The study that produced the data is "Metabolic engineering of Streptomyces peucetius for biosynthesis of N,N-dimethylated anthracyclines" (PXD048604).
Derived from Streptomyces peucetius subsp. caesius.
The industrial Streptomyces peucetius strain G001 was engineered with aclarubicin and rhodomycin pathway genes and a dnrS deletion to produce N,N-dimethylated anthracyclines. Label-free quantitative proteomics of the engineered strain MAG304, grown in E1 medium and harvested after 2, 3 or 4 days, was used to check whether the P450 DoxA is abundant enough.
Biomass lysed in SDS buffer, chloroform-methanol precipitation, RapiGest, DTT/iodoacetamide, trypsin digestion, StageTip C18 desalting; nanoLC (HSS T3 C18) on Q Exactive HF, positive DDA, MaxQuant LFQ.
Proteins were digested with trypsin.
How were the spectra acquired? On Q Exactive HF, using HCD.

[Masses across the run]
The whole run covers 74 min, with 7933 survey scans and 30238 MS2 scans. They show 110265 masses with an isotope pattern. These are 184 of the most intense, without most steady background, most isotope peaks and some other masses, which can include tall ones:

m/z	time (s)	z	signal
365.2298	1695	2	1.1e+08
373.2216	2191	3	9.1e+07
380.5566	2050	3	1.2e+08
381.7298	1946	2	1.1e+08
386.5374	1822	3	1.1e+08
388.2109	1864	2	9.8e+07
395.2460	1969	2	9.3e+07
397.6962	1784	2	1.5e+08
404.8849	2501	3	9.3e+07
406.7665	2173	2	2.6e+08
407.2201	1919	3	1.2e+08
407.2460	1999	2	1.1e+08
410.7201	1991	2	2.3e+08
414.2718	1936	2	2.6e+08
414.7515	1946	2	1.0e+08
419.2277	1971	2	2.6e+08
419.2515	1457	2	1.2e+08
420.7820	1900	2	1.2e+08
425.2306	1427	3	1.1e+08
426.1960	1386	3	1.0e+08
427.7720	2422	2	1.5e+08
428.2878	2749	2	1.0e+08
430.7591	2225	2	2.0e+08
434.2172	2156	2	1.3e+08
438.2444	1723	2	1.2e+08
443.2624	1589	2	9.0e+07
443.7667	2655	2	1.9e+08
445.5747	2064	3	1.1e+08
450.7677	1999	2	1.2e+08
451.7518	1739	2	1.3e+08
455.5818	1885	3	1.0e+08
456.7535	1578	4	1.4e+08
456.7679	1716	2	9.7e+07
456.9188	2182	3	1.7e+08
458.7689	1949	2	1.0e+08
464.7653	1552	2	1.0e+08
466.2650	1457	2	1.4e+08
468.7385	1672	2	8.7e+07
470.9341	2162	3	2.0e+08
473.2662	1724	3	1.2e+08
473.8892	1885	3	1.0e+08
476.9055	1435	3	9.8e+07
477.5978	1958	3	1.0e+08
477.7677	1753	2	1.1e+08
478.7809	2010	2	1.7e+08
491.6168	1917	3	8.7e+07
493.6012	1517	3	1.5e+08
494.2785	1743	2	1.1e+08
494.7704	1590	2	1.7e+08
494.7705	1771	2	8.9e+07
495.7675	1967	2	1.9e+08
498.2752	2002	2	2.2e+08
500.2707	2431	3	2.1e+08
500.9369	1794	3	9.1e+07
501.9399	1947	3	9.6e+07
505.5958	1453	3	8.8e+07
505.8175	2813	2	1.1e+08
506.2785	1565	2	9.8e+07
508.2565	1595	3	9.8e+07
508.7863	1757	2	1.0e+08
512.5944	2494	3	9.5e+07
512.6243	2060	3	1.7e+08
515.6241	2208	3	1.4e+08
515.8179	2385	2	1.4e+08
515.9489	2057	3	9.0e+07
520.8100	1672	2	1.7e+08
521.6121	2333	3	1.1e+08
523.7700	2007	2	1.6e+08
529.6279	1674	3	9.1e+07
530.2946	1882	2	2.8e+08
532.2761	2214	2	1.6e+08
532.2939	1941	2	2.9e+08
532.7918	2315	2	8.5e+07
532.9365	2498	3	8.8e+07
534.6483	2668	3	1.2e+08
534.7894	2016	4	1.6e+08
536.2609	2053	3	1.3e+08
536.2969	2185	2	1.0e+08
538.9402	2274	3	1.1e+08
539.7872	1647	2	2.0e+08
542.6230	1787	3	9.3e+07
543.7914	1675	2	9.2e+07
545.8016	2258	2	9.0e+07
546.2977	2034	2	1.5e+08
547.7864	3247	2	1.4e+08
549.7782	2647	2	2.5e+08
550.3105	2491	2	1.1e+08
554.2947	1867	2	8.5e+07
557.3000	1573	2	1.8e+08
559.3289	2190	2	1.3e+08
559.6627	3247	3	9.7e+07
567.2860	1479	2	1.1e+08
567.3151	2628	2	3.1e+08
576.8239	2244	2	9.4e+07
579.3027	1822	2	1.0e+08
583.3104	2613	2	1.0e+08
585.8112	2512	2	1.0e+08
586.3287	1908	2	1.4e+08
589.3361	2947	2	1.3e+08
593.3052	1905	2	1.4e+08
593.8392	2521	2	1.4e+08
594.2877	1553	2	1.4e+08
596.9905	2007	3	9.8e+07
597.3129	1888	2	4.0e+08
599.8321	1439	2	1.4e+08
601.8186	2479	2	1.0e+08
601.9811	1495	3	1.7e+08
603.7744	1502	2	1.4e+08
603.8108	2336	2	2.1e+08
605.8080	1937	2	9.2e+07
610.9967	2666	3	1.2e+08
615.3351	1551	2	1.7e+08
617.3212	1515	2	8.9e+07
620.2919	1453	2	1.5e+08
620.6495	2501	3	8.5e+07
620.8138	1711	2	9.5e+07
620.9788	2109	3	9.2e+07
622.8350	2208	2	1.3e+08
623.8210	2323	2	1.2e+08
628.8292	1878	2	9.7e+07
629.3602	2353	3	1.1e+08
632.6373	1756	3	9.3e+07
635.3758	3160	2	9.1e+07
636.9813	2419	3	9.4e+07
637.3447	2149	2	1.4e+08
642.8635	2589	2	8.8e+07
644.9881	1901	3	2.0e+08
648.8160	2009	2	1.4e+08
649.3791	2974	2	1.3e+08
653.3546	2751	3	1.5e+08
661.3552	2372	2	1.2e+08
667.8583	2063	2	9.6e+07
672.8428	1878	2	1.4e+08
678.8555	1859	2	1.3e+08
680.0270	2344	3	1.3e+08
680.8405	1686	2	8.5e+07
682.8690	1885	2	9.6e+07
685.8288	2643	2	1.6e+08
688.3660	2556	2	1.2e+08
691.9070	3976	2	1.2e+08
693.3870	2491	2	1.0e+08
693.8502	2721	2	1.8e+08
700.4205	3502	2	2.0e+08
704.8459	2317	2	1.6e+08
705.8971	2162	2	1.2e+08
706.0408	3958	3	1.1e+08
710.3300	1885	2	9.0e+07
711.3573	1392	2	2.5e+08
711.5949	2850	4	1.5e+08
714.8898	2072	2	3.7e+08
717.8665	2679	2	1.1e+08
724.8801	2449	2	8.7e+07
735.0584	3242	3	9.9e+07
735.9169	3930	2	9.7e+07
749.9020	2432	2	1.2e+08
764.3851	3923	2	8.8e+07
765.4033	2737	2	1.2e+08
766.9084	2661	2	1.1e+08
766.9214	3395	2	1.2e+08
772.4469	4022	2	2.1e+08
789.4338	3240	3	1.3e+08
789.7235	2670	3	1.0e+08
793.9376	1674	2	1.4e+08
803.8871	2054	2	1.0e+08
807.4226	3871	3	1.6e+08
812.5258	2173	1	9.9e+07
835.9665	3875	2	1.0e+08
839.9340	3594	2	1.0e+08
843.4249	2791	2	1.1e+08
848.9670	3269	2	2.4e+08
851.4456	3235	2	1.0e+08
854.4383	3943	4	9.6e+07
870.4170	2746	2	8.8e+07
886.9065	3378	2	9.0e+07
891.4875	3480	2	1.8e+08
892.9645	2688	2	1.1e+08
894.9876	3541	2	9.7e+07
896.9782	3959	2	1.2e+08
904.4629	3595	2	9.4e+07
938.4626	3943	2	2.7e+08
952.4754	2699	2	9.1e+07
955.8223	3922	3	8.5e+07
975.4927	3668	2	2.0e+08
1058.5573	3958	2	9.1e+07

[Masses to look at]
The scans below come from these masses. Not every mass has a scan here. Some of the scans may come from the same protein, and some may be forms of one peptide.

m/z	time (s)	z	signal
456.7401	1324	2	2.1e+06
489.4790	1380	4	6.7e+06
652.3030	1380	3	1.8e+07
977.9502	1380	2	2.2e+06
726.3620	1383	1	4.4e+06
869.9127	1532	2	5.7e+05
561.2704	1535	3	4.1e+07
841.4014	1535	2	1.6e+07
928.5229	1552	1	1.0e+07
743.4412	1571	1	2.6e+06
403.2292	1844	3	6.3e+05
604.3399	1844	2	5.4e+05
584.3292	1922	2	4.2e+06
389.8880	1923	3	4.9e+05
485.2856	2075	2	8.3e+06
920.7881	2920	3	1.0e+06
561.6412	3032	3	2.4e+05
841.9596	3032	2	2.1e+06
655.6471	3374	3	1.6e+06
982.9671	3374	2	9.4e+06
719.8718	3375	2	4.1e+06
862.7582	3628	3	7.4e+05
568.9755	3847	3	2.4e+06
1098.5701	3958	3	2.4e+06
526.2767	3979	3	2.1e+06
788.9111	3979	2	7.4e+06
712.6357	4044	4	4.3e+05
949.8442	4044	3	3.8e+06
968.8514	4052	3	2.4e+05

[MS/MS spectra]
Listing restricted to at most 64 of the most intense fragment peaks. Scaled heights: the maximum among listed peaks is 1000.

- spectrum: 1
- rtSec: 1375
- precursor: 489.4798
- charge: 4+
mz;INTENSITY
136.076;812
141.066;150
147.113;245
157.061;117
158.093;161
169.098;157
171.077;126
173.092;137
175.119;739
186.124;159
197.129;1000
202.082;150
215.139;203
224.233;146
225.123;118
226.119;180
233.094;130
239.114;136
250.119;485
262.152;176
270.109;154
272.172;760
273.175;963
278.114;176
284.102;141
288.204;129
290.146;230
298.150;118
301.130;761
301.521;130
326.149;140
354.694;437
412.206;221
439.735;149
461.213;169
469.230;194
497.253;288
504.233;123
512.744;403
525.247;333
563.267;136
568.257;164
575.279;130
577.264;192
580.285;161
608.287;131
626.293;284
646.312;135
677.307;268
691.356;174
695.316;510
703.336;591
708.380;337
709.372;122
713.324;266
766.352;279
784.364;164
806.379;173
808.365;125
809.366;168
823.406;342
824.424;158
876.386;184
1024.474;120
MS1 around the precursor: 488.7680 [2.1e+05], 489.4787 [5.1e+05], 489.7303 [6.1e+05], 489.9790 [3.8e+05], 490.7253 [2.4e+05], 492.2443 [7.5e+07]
Sequence: ELYHTSAESNN(+0.98)GRFSNK, probability 0.90
Labelled peaks:
imm. Y	136.076
y1	147.113
a2	215.139
b2-H2O	225.123
int HTS	326.149
y6²⁺	354.694
y7²⁺	412.206
y8²⁺	469.230
y9-NH3²⁺	504.233
y9²⁺	512.744
b4-H2O	525.247
y10-H2O²⁺	568.257
y10²⁺	577.264
b5-H2O	626.293
y6-NH3	691.356
y6	708.380
b6-H2O	713.324
y14-H2O²⁺	766.352
b7-H2O	784.364
y7-NH3	806.379
y7	823.406
y9	1024.474

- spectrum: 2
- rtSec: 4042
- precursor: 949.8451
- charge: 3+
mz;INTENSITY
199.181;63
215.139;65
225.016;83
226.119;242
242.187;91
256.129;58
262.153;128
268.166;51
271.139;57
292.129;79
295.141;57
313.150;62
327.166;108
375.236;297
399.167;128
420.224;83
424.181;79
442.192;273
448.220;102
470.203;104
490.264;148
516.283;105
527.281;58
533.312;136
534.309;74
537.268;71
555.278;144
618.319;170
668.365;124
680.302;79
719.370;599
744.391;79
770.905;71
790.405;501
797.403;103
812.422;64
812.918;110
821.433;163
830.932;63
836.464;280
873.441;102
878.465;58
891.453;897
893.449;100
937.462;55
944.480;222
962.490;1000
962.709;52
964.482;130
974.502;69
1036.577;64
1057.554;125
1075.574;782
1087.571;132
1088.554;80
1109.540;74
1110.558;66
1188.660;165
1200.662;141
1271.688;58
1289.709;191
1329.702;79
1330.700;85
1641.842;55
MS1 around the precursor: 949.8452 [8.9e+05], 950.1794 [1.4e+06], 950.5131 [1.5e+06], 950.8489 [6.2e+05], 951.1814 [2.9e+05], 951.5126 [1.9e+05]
Sequence: LKYQPQTDLLEGTATLLATATQDLSR, probability 0.99
Labelled peaks:
int TL	215.139
int QP	226.119
b2	242.187
y2	262.153
int YQ	292.129
int PQT	327.166
y3	375.236
int KYQ	420.224
int PQTD	442.192
y4	490.264
b4-NH3	516.283
b4	533.312
int PQTDL	555.278
y5	618.319
int PQTDLL	668.365
y6	719.370
b13²⁺	744.391
b14-H2O²⁺	770.905
y7	790.405
b15-H2O²⁺	821.433
y8-H2O	873.441
b16-NH3²⁺	878.465
y8	891.453
y9-H2O	944.480
y9	962.490
b8	974.502
y10-H2O	1057.554
y10	1075.574
b9	1087.571
y11	1188.660
b10	1200.662
y12-H2O	1271.688
y12	1289.709
b11	1329.702
b11 isotope	1330.700
b15-H2O	1641.842

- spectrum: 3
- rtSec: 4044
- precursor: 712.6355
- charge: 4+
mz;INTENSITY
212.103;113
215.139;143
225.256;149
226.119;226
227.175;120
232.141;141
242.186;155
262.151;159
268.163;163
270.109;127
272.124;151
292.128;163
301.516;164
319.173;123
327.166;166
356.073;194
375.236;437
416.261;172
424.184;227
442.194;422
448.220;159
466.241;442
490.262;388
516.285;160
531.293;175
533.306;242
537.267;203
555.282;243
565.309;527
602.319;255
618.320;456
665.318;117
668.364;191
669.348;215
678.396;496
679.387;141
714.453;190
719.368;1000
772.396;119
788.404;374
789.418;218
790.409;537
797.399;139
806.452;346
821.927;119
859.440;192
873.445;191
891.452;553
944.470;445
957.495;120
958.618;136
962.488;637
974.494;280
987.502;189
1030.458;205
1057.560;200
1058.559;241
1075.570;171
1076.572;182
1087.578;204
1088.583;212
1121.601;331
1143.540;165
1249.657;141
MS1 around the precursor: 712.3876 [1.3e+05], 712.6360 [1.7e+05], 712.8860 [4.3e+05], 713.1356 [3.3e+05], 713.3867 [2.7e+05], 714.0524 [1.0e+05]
The same neutral mass as scan 2, in a different charge state and at about the same time. Shared peaks include that scan's y3, y4, y5, y6, y7, y8, y9 and y10.
Sequence: LKYQPQTDLLEGTATLLATATQDLSR, probability 0.99
Labelled peaks:
int TL	215.139
int QP	226.119
int LL	227.175
b2	242.186
y2	262.151
int YQ	292.128
int PQT	327.166
y3	375.236
int PQTD	442.194
y4	490.262
b4-NH3	516.285
b4	533.306
y5	618.320
int PQTDLL	668.364
y6	719.368
y7-H2O	772.396
y7	790.409
b15-NH3²⁺	821.927
y8-H2O	873.445
y8	891.452
y9-H2O	944.470
y9	962.488
b8	974.494
y10-H2O	1057.560
y10-H2O isotope	1058.559
y10	1075.570
y10 isotope	1076.572
b9	1087.578
b9 isotope	1088.583
Likely interfering peptide: STTPPVLAAELAQAWADIQR, 3+, precursor 713.38. Ions: y3 416.261, y6 788.404, y7 859.440, y8 987.502

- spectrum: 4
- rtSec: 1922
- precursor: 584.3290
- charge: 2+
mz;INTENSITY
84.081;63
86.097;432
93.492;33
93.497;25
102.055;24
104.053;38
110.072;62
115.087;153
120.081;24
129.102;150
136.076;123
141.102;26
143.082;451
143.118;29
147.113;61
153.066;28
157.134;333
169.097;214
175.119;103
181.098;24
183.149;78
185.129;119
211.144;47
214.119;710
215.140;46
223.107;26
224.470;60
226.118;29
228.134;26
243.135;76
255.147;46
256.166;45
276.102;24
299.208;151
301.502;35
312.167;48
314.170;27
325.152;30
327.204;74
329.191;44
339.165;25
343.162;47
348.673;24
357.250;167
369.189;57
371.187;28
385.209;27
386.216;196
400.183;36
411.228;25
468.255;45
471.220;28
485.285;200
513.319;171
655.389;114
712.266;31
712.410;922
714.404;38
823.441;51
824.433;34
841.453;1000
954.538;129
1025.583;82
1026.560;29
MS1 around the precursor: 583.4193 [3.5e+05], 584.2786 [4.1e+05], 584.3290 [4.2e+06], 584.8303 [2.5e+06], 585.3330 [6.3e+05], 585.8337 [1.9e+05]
Sequence: AAAIEGAVVGGPR, probability 0.99
Labelled peaks:
imm. L/I	86.097
imm. E	102.055
a2	115.087
b2	143.082
int AI-CO	157.134
y1	175.119
int AI	185.129
b3	214.119
int IE-CO	215.140
int GAV	228.134
int IE	243.135
y2-NH3	255.147
int AAI	256.166
a4	299.208
y3-NH3	312.167
int AIE	314.170
b4	327.204
y3	329.191
y4-NH3	369.189
int AAIE	385.209
y4	386.216
y5-NH3	468.255
y5	485.285
y7	655.389
y8	712.410
y9-H2O	823.441
y9-NH3	824.433
y9	841.453
y10	954.538
y11	1025.583

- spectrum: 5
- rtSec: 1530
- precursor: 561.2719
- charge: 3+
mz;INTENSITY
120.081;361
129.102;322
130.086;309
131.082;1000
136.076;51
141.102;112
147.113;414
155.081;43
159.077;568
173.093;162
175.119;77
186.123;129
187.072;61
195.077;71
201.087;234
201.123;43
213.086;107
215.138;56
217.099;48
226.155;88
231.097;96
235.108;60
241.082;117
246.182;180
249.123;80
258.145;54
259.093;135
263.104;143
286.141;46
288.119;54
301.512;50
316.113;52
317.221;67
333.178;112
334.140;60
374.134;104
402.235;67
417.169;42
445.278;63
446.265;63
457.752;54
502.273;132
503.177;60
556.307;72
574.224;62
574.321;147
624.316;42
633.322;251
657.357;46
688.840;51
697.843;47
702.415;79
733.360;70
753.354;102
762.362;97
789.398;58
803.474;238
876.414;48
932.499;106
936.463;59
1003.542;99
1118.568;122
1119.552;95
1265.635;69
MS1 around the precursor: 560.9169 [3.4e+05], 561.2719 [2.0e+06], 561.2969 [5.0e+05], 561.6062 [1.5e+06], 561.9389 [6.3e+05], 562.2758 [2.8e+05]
Sequence: SAEEFDAETKEQAVK, probability 0.99
Labelled peaks:
imm. F	120.081
y1-H2O	129.102
y1-NH3	130.086
a2	131.082
y1	147.113
b2	159.077
int AE-CO	173.093
int DA	187.072
int AE	201.087
int ET-H2O	213.086
int ET	231.097
int FD-CO	235.108
int EE-H2O	241.082
y2	246.182
int KE	258.145
int EE	259.093
int FD	263.104
b3	288.119
int DAE	316.113
y3	317.221
int FDA	334.140
y7²⁺	402.235
y4	445.278
y8-H2O²⁺	457.752
y9²⁺	502.273
y5-H2O	556.307
y5	574.321
y11-H2O²⁺	624.316
y11²⁺	633.322
y12-H2O²⁺	688.840
y12²⁺	697.843
y6	702.415
y13-H2O²⁺	753.354
y13²⁺	762.362
y8	932.499
y9	1003.542
y10	1118.568
y11	1265.635

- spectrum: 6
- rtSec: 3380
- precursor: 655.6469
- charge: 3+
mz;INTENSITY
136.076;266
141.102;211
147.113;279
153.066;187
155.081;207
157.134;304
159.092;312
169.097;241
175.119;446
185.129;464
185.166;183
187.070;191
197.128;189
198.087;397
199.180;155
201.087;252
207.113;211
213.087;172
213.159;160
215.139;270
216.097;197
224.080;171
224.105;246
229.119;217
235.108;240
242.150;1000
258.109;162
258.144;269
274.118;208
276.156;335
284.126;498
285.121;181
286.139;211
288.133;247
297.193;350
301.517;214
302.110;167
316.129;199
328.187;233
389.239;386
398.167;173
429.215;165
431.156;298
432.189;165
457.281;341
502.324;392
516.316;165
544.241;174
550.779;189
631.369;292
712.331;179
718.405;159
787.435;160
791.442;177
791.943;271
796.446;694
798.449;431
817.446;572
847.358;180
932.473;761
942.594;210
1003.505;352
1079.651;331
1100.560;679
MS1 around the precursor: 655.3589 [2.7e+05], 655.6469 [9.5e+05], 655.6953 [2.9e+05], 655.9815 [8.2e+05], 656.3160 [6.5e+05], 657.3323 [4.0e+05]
Sequence: GSASFAETNPADWELLEK, probability 0.99
Labelled peaks:
y1	147.113
imm. W	159.092
b3-H2O	198.087
b3	216.097
y2-H2O	258.144
y2	276.156
int PAD	284.126
b4-H2O	285.121
y3	389.239
int NPAD	398.167
int WEL	429.215
int DWE	431.156
b5-H2O	432.189
y4	502.324
int DWEL	544.241
y9²⁺	550.779
y5	631.369
int PADWEL	712.331
y6	817.446
b9-H2O	847.358
y7	932.473
y8	1003.505
y9	1100.560
Likely interfering peptide: LAGMPGTEQHTLLVELVR, 3+, precursor 655.36. Ions: y1 175.119, b2 185.129, b3 242.150, y4 516.316, y8 942.594, y9 1079.651

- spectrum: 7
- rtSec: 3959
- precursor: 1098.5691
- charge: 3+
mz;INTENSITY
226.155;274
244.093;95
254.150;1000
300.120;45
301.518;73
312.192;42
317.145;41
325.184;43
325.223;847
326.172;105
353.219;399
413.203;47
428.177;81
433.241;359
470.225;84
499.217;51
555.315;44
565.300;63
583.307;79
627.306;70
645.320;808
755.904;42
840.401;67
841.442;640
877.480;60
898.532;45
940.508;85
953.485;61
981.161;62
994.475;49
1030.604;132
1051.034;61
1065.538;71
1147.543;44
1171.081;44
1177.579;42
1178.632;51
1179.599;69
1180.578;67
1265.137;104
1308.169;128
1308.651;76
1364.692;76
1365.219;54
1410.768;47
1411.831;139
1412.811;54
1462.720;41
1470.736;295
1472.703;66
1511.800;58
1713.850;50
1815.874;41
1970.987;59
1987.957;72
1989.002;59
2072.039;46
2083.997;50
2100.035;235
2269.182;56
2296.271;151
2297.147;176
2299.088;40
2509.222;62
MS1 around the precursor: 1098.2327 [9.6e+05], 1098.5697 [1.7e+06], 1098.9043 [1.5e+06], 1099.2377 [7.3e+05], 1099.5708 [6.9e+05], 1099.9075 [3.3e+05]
Sequence: VPGVPDLSGIQEIGASFDRVEWVPVPDSQAK selected as M+1, probability 0.90
Labelled peaks:
a3	226.155
b3	254.150
int PDS	300.120
a4	325.223
int PDL	326.172
b4	353.219
int PDLS	413.203
int PDSQ	428.177
y4	433.241
int PDLSG	470.225
int PDSQA	499.217
b6	565.300
int PDLSGI	583.307
y6-H2O	627.306
y6	645.320
y13²⁺	755.904
y8	841.442
y9	940.508
y19²⁺	1051.034
y21-NH3²⁺	1171.081
y21²⁺	1179.599
y24²⁺	1308.169
y25²⁺	1364.692
y27²⁺	1470.736
y18-NH3	1970.987
y18	1987.957

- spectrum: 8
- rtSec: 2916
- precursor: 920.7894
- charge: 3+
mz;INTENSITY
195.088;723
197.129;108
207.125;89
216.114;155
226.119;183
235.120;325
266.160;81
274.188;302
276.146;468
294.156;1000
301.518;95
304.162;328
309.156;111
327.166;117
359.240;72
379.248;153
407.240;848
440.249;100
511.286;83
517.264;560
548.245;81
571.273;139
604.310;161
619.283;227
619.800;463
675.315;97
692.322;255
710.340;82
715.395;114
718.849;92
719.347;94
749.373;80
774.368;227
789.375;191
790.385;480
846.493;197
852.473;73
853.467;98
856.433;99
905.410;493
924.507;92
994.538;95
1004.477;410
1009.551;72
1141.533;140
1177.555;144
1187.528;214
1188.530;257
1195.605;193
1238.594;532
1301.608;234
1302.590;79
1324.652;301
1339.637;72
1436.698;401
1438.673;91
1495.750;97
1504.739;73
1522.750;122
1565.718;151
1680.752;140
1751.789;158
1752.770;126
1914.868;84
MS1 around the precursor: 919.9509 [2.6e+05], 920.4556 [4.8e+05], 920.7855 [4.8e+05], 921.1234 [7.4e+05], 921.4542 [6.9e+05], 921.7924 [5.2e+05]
Sequence: unidentified

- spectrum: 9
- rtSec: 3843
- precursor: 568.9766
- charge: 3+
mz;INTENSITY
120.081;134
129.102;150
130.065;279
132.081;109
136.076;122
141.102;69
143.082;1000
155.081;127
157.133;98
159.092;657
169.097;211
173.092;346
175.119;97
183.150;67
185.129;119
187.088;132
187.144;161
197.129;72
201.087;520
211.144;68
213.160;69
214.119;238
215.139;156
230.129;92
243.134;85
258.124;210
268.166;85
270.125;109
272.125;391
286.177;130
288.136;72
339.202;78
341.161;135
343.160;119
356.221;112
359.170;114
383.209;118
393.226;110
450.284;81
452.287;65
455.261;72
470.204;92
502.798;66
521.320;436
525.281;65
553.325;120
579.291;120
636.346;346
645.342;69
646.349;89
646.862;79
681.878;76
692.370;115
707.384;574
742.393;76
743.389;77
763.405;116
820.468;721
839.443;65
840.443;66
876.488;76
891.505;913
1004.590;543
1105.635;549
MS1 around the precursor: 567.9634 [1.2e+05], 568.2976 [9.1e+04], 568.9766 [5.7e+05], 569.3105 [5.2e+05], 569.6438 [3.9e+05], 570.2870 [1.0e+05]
Sequence: AAAEAWTLALADAFRK, probability 0.99
Labelled peaks:
imm. F	120.081
y1-H2O	129.102
b2	143.082
int LA-CO	157.133
imm. W	159.092
int AE-CO	173.092
int LA	185.129
int TL-CO	187.144
int TL-H2O	197.129
int AE	201.087
b3	214.119
int TL	215.139
int AW-CO	230.129
int AW	258.124
int TLA-H2O	268.166
int WT-H2O	270.125
int AAE	272.125
int TLA	286.177
int WT	288.136
int AWT-H2O	341.161
b4	343.160
int AWT	359.170
y3	450.284
y9²⁺	502.798
y4	521.320
y10²⁺	553.325
y5	636.346
y12²⁺	681.878
y6	707.384
y7	820.468
y8	891.505
y9	1004.590
y10	1105.635

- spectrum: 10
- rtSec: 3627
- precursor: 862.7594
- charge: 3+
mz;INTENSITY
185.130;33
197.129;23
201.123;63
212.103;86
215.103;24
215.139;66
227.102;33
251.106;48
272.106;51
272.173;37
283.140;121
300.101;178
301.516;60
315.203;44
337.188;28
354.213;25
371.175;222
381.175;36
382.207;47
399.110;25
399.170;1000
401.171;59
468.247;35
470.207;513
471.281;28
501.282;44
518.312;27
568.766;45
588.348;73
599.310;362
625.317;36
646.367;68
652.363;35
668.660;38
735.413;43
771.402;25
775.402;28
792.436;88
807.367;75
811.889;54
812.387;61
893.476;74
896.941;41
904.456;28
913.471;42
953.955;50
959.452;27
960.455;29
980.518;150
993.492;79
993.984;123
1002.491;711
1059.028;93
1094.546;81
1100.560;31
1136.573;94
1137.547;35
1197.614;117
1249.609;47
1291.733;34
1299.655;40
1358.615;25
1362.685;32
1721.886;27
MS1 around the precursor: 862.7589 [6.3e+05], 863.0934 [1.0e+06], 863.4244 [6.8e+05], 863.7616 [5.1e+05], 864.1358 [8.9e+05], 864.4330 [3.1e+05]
Sequence: C(+39.99)GVVAIPNAVFYDHREEGAPFVR, probability 0.70 or something unlisted, probability 0.30
Labelled peaks:
int AI	185.130
int PN	212.103
a3	272.106
int PNA	283.140
b3	300.101
a4	371.175
int PNAV	382.207
b4	399.170
b5	470.207
y4-NH3	501.282
y4	518.312
y10²⁺	599.310
y6	646.367
y13²⁺	811.889
y13²⁺ isotope	812.387
y15²⁺	896.941
y8	904.456
y16²⁺	953.955
y17-H2O²⁺	993.492
y17-NH3²⁺	993.984
y17²⁺	1002.491
y18²⁺	1059.028
y19²⁺	1094.546
y10	1197.614

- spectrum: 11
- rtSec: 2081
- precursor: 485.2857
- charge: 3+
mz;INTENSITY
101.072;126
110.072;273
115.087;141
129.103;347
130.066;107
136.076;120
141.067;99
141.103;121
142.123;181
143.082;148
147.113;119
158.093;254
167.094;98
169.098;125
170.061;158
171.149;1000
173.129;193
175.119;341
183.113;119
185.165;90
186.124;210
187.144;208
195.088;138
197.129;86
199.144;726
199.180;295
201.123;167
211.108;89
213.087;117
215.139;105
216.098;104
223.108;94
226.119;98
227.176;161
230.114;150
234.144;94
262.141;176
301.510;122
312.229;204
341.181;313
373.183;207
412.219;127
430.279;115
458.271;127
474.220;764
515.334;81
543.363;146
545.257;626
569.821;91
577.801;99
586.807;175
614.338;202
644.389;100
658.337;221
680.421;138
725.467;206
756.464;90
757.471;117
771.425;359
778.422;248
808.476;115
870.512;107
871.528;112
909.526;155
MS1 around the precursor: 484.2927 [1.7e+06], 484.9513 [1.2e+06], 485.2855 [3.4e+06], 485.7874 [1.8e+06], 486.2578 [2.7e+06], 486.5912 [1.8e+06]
Sequence: LTVTQTQHLALAR selected as M+2, probability 0.99
Labelled peaks:
imm. Q	101.072
imm. H	110.072
y1-NH3	158.093
y1	175.119
a2	187.144
b2-H2O	197.129
b2	215.139
y4	430.279
y5	543.363
y10²⁺	569.821
y6	680.421
y7	808.476
y8	909.526

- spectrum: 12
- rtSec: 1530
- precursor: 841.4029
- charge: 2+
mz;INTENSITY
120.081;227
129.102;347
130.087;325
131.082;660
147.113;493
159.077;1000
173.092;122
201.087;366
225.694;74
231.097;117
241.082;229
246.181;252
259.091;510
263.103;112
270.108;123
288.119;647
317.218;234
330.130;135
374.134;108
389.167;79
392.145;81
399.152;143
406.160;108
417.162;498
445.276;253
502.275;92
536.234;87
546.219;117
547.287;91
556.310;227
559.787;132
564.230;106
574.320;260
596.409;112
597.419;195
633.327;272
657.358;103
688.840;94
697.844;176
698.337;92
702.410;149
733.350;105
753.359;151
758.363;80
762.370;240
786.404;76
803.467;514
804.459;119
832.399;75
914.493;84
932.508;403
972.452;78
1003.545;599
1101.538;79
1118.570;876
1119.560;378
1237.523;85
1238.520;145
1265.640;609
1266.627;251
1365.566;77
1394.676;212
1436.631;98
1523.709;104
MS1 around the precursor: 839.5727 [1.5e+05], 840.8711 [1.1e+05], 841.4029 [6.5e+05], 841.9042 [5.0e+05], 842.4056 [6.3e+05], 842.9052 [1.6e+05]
The same neutral mass as scan 5, at another charge and at about the same time. Recurring here: scan 5's y8, y9, y9²⁺, y10, y11, y11²⁺, y12²⁺ and y13²⁺.
Sequence: SAEEFDAETKEQAVK, probability 0.99
Labelled peaks:
imm. F	120.081
y1-H2O	129.102
y1-NH3	130.087
a2	131.082
y1	147.113
b2	159.077
int AE-CO	173.092
int AE	201.087
int ET	231.097
int EE-H2O	241.082
y2	246.181
int EE	259.091
int FD	263.103
b3-H2O	270.108
b3	288.119
y3	317.218
int AEE	330.130
int EFD-H2O	374.134
a4	389.167
int EFD	392.145
b4-H2O	399.152
int EEF	406.160
b4	417.162
y4	445.276
y9²⁺	502.275
a5	536.234
b5-H2O	546.219
y5-H2O	556.310
y10²⁺	559.787
b5	564.230
y5	574.320
y11²⁺	633.327
y12-H2O²⁺	688.840
y12²⁺	697.844
y6	702.410
y13-H2O²⁺	753.359
y13²⁺	762.370
y7	803.467
prec-H2O²⁺	832.399
y8-H2O	914.493
y8	932.508
y9	1003.545
y10-NH3	1101.538
y10	1118.570
b11	1237.523
y11	1265.640
b12	1365.566
y12	1394.676
b13	1436.631
y13	1523.709

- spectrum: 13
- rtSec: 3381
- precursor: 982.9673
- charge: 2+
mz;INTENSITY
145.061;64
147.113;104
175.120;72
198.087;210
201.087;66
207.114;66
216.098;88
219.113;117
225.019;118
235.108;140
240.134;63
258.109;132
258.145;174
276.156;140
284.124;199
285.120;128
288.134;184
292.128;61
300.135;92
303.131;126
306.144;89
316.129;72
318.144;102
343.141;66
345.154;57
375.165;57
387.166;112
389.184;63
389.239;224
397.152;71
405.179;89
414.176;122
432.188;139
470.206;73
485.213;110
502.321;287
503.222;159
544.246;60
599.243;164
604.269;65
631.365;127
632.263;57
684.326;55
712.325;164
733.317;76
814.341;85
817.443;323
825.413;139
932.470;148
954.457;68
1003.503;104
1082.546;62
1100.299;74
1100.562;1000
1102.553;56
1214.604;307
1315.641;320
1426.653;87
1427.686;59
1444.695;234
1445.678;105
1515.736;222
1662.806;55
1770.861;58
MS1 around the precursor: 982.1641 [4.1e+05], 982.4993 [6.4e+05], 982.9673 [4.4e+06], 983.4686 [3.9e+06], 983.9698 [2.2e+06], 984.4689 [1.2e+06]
The same neutral mass as scan 6, at another charge and at about the same time. Shared peaks include scan 6's y2, y3, y4, y5, y6, y7, y8 and y9.
Sequence: GSASFAETNPADWELLEK, probability 0.99
Labelled peaks:
b2	145.061
y1	147.113
b3-H2O	198.087
int AE	201.087
int SF-CO	207.114
b3	216.098
int FA	219.113
int SF	235.108
y2-H2O	258.145
y2	276.156
int PAD	284.124
b4-H2O	285.120
int WE-CO	288.134
b4	303.131
int ASF	306.144
int WE	316.129
y3	389.239
b5-H2O	432.188
int PADW	470.206
y4	502.321
b6-H2O	503.222
int PADWE	599.243
y5	631.365
b7-H2O	632.263
int PADWEL	712.325
b8-H2O	733.317
y6	817.443
y7	932.470
y17²⁺	954.457
y8	1003.503
y9-H2O	1082.546
y9	1100.562
y10	1214.604
y11	1315.641
y12-NH3	1427.686
y12	1444.695
y13	1515.736
y14	1662.806

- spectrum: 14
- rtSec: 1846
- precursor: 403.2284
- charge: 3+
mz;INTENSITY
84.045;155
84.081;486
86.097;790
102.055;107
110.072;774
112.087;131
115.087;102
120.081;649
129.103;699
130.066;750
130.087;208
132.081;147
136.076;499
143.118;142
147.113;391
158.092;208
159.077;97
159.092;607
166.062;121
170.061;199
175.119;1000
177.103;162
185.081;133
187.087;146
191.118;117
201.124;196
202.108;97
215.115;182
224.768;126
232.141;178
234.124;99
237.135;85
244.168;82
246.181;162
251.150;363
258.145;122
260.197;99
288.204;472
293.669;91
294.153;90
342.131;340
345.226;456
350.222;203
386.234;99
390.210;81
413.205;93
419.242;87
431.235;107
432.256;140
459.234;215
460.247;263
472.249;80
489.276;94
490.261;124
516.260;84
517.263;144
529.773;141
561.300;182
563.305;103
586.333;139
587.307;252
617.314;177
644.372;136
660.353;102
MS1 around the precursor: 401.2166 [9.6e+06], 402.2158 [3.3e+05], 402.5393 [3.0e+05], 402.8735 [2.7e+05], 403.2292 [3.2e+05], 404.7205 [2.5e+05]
Sequence: IHVISAPEDVK, probability 0.99
Labelled peaks:
imm. E-H2O	84.045
imm. K-NH3	84.081
imm. L/I	86.097
imm. E	102.055
imm. H	110.072
y1-H2O	129.103
y1-NH3	130.087
y1	147.113
y2	246.181
b2	251.150
y5²⁺	294.153
int PED	342.131
b3	350.222
y4-H2O	472.249
y5	587.307
Likely interfering peptide: AFPGSGLR, 2+, precursor 402.72. Ions: y1 175.119, y2 288.204, y3 345.226, y4 432.256, y5 489.276, y6 586.333

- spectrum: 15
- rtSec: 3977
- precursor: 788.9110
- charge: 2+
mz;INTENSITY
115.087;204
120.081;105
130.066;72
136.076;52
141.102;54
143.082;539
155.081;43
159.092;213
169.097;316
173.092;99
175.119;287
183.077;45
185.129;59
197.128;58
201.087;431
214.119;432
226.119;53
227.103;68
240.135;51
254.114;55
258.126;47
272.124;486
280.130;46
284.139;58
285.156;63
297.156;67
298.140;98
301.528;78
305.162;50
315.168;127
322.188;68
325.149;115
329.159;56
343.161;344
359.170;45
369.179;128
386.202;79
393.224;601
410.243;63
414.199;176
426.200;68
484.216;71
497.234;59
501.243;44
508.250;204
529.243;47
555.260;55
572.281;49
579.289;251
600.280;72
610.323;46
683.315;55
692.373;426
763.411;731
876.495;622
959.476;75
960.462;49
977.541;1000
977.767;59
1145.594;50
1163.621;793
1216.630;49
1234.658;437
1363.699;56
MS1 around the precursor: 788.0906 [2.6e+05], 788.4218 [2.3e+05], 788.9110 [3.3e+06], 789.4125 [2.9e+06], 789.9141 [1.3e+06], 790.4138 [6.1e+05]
Against scan 9, the neutral mass is about 128.10 Da lighter. Shared peaks include scan 9's b2, b3 and b4. Moved by the same mass: scan 9's y3 to 322.188 (y2 here), y4 to 393.224 (y3 here), y5 to 508.250 (y4 here), y6 to 579.289 (y5 here), y7 to 692.373 (y6 here).
Sequence: AAAEAWTLALADAFR, probability 0.99
Labelled peaks:
a2	115.087
imm. F	120.081
b2	143.082
imm. W	159.092
int AE-CO	173.092
y1	175.119
int AE-H2O	183.077
int LA	185.129
int AE	201.087
b3	214.119
int AAE-H2O	254.114
int AW	258.126
int AAE	272.124
y2-NH3	305.162
a4	315.168
y2	322.188
b4-H2O	325.149
b4	343.161
int AWT	359.170
a5	386.202
y3	393.224
b5	414.199
y4	508.250
a6	572.281
y5	579.289
b6	600.280
b7-H2O	683.315
y6	692.373
y7	763.411
y8	876.495
y9	977.541
y10	1163.621
y11	1234.658
y12	1363.699

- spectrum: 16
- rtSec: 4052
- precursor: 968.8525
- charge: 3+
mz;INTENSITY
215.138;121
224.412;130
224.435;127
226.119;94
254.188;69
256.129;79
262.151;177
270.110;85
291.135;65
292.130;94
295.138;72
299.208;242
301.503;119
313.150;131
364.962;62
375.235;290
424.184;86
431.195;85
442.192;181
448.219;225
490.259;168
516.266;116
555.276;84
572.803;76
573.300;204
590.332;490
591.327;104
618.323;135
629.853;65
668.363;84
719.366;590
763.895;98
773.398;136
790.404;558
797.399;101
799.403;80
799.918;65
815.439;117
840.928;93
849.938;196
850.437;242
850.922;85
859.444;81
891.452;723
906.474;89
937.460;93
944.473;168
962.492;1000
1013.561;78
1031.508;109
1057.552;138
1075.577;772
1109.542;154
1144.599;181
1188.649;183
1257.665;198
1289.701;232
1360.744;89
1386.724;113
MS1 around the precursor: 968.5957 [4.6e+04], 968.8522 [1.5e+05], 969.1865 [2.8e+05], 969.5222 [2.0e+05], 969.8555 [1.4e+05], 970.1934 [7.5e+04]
Sequence: (+57.02)-LKYQPQTDLLEGTATLLATATQDLSR, probability 0.50 or LK(+57.02)YQPQTDLLEGTATLLATATQDLSR, probability 0.25 or something unlisted, probability 0.25
Same sequence; the site is what is uncertain.
Labelled peaks, assuming the first:
int TL	215.138
int QP	226.119
y2	262.151
int YQ	292.130
b2	299.208
y3	375.235
int PQTD	442.192
y4	490.259
b8²⁺	516.266
int PQTDL	555.276
b9²⁺	572.803
b4-NH3	573.300
b4	590.332
y5	618.323
int PQTDLL	668.363
y6	719.366
b13-H2O²⁺	763.895
y7	790.404
b14-H2O²⁺	799.403
b14-NH3²⁺	799.918
b6	815.439
b15-H2O²⁺	849.938
b15-NH3²⁺	850.437
y8	891.452
b16-H2O²⁺	906.474
y9-H2O	944.473
y9	962.492
b8	1031.508
y10-H2O	1057.552
y10	1075.577
b9	1144.599
y11	1188.649
b10	1257.665
y12	1289.701
y13	1360.744
b11	1386.724

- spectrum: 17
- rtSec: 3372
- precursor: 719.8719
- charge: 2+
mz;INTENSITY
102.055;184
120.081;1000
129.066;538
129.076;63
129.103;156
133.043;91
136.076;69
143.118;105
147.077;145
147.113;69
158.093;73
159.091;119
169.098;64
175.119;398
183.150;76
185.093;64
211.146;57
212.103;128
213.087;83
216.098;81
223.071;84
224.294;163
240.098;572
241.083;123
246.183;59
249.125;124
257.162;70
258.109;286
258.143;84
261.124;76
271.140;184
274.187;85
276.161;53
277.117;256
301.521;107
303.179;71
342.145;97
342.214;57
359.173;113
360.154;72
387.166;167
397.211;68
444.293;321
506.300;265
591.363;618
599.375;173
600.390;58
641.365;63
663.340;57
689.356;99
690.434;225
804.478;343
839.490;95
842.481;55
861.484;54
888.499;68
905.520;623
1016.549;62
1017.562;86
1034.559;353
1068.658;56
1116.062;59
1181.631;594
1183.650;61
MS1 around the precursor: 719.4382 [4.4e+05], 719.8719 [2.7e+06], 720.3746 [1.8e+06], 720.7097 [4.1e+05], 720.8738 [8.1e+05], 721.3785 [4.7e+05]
Sequence: EQFETNVFGLVR, probability 0.99
Labelled peaks:
a1	102.055
imm. F	120.081
y1-NH3	158.093
y1	175.119
int TN	216.098
b2-H2O	240.098
b2-NH3	241.083
int FE-CO	249.125
y2-NH3	257.162
b2	258.109
y2	274.187
int FE	277.117
b3-H2O	387.166
y4	444.293
y5	591.363
y6	690.434
y7	804.478
y8-NH3	888.499
y8	905.520
y9-H2O	1016.549
y9	1034.559
y10	1181.631

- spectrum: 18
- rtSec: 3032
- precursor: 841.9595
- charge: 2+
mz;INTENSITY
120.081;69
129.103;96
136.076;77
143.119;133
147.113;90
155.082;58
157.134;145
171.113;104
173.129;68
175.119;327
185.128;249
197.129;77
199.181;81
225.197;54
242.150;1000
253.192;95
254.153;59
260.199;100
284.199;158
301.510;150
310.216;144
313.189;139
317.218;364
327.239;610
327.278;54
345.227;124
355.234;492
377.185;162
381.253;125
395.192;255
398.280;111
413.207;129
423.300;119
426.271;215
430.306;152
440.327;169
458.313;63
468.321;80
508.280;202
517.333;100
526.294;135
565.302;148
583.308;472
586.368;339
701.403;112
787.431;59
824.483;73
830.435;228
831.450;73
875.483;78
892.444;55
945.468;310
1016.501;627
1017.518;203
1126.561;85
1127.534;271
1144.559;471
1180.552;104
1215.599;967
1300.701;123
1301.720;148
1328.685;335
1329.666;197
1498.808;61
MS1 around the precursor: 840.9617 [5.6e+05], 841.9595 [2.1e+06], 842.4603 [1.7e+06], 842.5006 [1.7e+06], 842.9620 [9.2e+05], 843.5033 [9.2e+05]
Sequence: LAGLLAQADEDQLAVR, probability 0.99
Labelled peaks:
int GL-CO	143.119
a2	157.134
int GL	171.113
y1	175.119
b2	185.128
b3	242.150
int GLL	284.199
int LAQ	313.189
a4	327.239
y3	345.227
b4	355.234
int LLAQ	426.271
a5	440.327
y4	458.313
b5	468.321
y5	586.368
y6	701.403
y7	830.435
y8	945.468
y9	1016.501
y10-H2O	1126.561
y10-NH3	1127.534
y10	1144.559
y11	1215.599
y12	1328.685
y14	1498.808

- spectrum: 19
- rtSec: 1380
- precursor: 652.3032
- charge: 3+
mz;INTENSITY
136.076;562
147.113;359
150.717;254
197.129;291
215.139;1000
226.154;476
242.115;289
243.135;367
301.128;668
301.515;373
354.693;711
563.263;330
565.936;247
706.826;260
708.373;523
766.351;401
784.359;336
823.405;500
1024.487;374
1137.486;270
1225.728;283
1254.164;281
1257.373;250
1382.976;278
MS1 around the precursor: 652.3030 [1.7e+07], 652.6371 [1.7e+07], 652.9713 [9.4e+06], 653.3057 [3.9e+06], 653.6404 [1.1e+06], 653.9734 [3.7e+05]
Same neutral mass as scan 1, in a different charge state and at about the same time. The peaks in common include scan 1's y1, y6, y6²⁺, y7 and y9.
Sequence: ELYHTSAESNN(+0.98)GRFSNK, probability 0.90
Labelled peaks:
imm. Y	136.076
y1	147.113
a2	215.139
b2	243.135
int YH	301.128
y6²⁺	354.693
y13²⁺	706.826
y6	708.373
y14-H2O²⁺	766.351
b7-H2O	784.359
y7	823.405
y9	1024.487

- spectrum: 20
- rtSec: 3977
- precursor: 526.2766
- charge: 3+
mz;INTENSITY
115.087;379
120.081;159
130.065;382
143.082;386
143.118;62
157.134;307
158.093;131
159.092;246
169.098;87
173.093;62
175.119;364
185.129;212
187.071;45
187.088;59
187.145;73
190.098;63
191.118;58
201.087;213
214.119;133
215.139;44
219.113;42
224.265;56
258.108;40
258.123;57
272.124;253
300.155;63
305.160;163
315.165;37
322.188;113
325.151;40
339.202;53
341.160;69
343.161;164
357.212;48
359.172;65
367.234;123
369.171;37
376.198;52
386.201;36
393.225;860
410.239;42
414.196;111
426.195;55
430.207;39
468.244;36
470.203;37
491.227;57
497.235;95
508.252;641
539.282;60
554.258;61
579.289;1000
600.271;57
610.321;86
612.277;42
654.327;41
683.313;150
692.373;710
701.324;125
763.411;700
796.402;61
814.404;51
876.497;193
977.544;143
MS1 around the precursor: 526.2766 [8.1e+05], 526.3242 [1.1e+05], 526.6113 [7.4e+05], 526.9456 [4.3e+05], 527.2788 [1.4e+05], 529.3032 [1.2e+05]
The same neutral mass as scan 15, in a different charge state and at about the same time. Shared peaks include that scan's y2, y3, y4, y5, y6, y7, y8 and y9.
Sequence: AAAEAWTLALADAFR, probability 0.99
Labelled peaks:
a2	115.087
imm. F	120.081
b2	143.082
int LA-CO	157.134
y1-NH3	158.093
imm. W	159.092
int AE-CO	173.093
y1	175.119
int LA	185.129
int AD	187.071
int TL-CO	187.145
int AF-CO	191.118
int AE	201.087
b3	214.119
int TL	215.139
int AF	219.113
int ADA	258.108
int AW	258.123
int AAE	272.124
int LAD	300.155
y2-NH3	305.160
a4	315.165
y2	322.188
b4-H2O	325.151
int AWT-H2O	341.160
b4	343.161
int AWT	359.172
y3-NH3	376.198
a5	386.201
y3	393.225
b5	414.196
y4-NH3	491.227
y4	508.252
y5	579.289
b7-H2O	683.313
y6	692.373
b7	701.324
y7	763.411
b8-H2O	796.402
b8	814.404
y8	876.497
y9	977.544

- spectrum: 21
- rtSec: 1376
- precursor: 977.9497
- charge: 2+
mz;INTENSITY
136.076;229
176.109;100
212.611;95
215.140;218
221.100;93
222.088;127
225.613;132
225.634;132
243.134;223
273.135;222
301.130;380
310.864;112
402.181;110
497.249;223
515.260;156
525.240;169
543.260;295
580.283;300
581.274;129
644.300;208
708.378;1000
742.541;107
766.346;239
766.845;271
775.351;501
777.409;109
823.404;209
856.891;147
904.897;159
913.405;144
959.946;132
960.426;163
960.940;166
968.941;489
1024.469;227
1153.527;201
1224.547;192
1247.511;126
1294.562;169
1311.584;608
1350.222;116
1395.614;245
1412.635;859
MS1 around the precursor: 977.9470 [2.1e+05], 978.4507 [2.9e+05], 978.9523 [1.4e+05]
Same neutral mass as scan 19, in a different charge state and at about the same time. The peaks in common include that scan's b2, y6, y7 and y9.
Sequence: ELYHTSAESNN(+0.98)GRFSNK, probability 0.99
Labelled peaks:
imm. Y	136.076
a2	215.140
b2	243.134
int YH-CO	273.135
int YH	301.130
a4	515.260
b4-H2O	525.240
b4	543.260
b5	644.300
y6	708.378
y14-H2O²⁺	766.346
y14-NH3²⁺	766.845
y14²⁺	775.351
y7	823.404
y15²⁺	856.891
b16²⁺	904.897
b8-H2O	913.405
prec-H2O²⁺	968.941
y9	1024.469
y10	1153.527
y11	1224.547
b11	1247.511
y12-NH3	1294.562
y12	1311.584
y13-NH3	1395.614
y13	1412.635

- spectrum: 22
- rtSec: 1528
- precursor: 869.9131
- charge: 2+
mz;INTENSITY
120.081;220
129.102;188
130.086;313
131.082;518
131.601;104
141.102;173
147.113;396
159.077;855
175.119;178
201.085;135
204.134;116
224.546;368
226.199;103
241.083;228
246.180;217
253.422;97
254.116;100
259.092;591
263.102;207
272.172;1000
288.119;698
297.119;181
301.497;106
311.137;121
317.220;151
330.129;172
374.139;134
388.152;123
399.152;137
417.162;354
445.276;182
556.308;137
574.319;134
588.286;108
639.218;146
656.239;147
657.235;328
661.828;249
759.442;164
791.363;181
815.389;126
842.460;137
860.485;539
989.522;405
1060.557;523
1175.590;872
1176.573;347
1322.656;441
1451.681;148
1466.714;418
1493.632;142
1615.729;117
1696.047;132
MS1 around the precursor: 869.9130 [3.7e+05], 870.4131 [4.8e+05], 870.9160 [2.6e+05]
Compared with scan 5, this peptide measures about 57.02 Da heavier. Shared peaks include that scan's b2, b3, y1, y2, y3, y4 and y5. Moved by the same mass: that scan's y6 to 759.442, y8 to 989.522, y9 to 1060.557, y10 to 1175.590, y11 to 1322.656.
Sequence: SAEEFDAETK(+57.02)EQAVK, probability 0.90
Labelled peaks:
imm. F	120.081
y1-H2O	129.102
y1-NH3	130.086
a2	131.082
y1	147.113
b2	159.077
int AE	201.085
int EE-H2O	241.083
y2	246.180
int EE	259.092
int FD	263.102
b3	288.119
y3	317.220
int AEE	330.129
b4-H2O	399.152
b4	417.162
y4	445.276
y5-H2O	556.308
y5	574.319
y11²⁺	661.828
y6	759.442
y7-H2O	842.460
y7	860.485
y8	989.522
y9	1060.557
y10	1175.590
y11	1322.656
y12	1451.681
b13	1493.632

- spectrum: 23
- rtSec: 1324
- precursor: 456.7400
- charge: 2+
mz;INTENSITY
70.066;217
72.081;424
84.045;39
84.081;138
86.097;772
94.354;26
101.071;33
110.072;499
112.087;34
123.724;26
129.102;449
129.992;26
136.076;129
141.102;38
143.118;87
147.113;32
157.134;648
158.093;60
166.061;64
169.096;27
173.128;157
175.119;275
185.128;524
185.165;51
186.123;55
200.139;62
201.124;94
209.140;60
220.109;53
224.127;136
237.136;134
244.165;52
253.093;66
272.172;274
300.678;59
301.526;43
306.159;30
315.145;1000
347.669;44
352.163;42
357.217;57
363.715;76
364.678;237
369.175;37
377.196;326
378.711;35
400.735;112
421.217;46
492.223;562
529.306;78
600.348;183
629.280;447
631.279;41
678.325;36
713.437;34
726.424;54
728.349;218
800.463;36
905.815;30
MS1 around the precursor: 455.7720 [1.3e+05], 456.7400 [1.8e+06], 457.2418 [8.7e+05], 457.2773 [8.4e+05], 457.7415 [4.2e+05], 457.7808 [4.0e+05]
Sequence: ALVHDAMR, probability 0.99
Labelled peaks:
imm. V	72.081
imm. L/I	86.097
imm. H	110.072
imm. R-NH3	112.087
a2	157.134
y1-NH3	158.093
y1	175.119
b2	185.128
int VH-CO	209.140
int VH	237.136
int HD	253.093
y2	306.159
y5²⁺	315.145
int VHD	352.163
y6²⁺	364.678
y3	377.196
y7²⁺	421.217
y4	492.223
y5	629.280
y6	728.349

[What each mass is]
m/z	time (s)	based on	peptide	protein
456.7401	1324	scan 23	ALVHDAMR	SDR family NAD(P)-dependent oxidoreductase (A0ABY6I1P9)
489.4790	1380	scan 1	ELYHTSAESNN(+0.98)GRFSNK	-
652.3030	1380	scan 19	ELYHTSAESNN(+0.98)GRFSNK	-
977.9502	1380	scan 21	ELYHTSAESNN(+0.98)GRFSNK	-
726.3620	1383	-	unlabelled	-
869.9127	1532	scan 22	SAEEFDAETK(+57.02)EQAVK	-
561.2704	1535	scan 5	SAEEFDAETKEQAVK	-
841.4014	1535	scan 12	SAEEFDAETKEQAVK	-
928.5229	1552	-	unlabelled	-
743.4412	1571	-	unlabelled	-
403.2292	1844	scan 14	IHVISAPEDVK	-
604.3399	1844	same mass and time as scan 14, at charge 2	IHVISAPEDVK	-
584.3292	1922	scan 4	AAAIEGAVVGGPR	-
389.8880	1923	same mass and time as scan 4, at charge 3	AAAIEGAVVGGPR	-
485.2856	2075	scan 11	LTVTQTQHLALAR selected as M+2	-
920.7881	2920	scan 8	unlabelled	-
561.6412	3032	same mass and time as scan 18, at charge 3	LAGLLAQADEDQLAVR	-
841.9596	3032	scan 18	LAGLLAQADEDQLAVR	-
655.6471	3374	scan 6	GSASFAETNPADWELLEK	SDR family NAD(P)-dependent oxidoreductase (A0ABY6I1P9)
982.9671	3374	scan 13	GSASFAETNPADWELLEK	SDR family NAD(P)-dependent oxidoreductase (A0ABY6I1P9)
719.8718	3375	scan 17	EQFETNVFGLVR	-
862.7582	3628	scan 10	C(+39.99)GVVAIPNAVFYDHREEGAPFVR (uncertain)	-
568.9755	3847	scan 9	AAAEAWTLALADAFRK	SDR family NAD(P)-dependent oxidoreductase (A0ABY6I1P9)
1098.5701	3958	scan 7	VPGVPDLSGIQEIGASFDRVEWVPVPDSQAK selected as M+1	-
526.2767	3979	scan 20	AAAEAWTLALADAFR	SDR family NAD(P)-dependent oxidoreductase (A0ABY6I1P9)
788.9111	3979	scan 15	AAAEAWTLALADAFR	SDR family NAD(P)-dependent oxidoreductase (A0ABY6I1P9)
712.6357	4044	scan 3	LKYQPQTDLLEGTATLLATATQDLSR	-
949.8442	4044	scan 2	LKYQPQTDLLEGTATLLATATQDLSR	-
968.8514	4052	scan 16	(+57.02)-LKYQPQTDLLEGTATLLATATQDLSR (only a guess)	-

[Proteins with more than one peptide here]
- Scans 6, 9, 13, 15, 20 and 23: 4 peptides of SDR family NAD(P)-dependent oxidoreductase (OGH68_04265, A0ABY6I1P9). These scans cover residues 103-120, 168-183 and 201-208 of its 251 residues.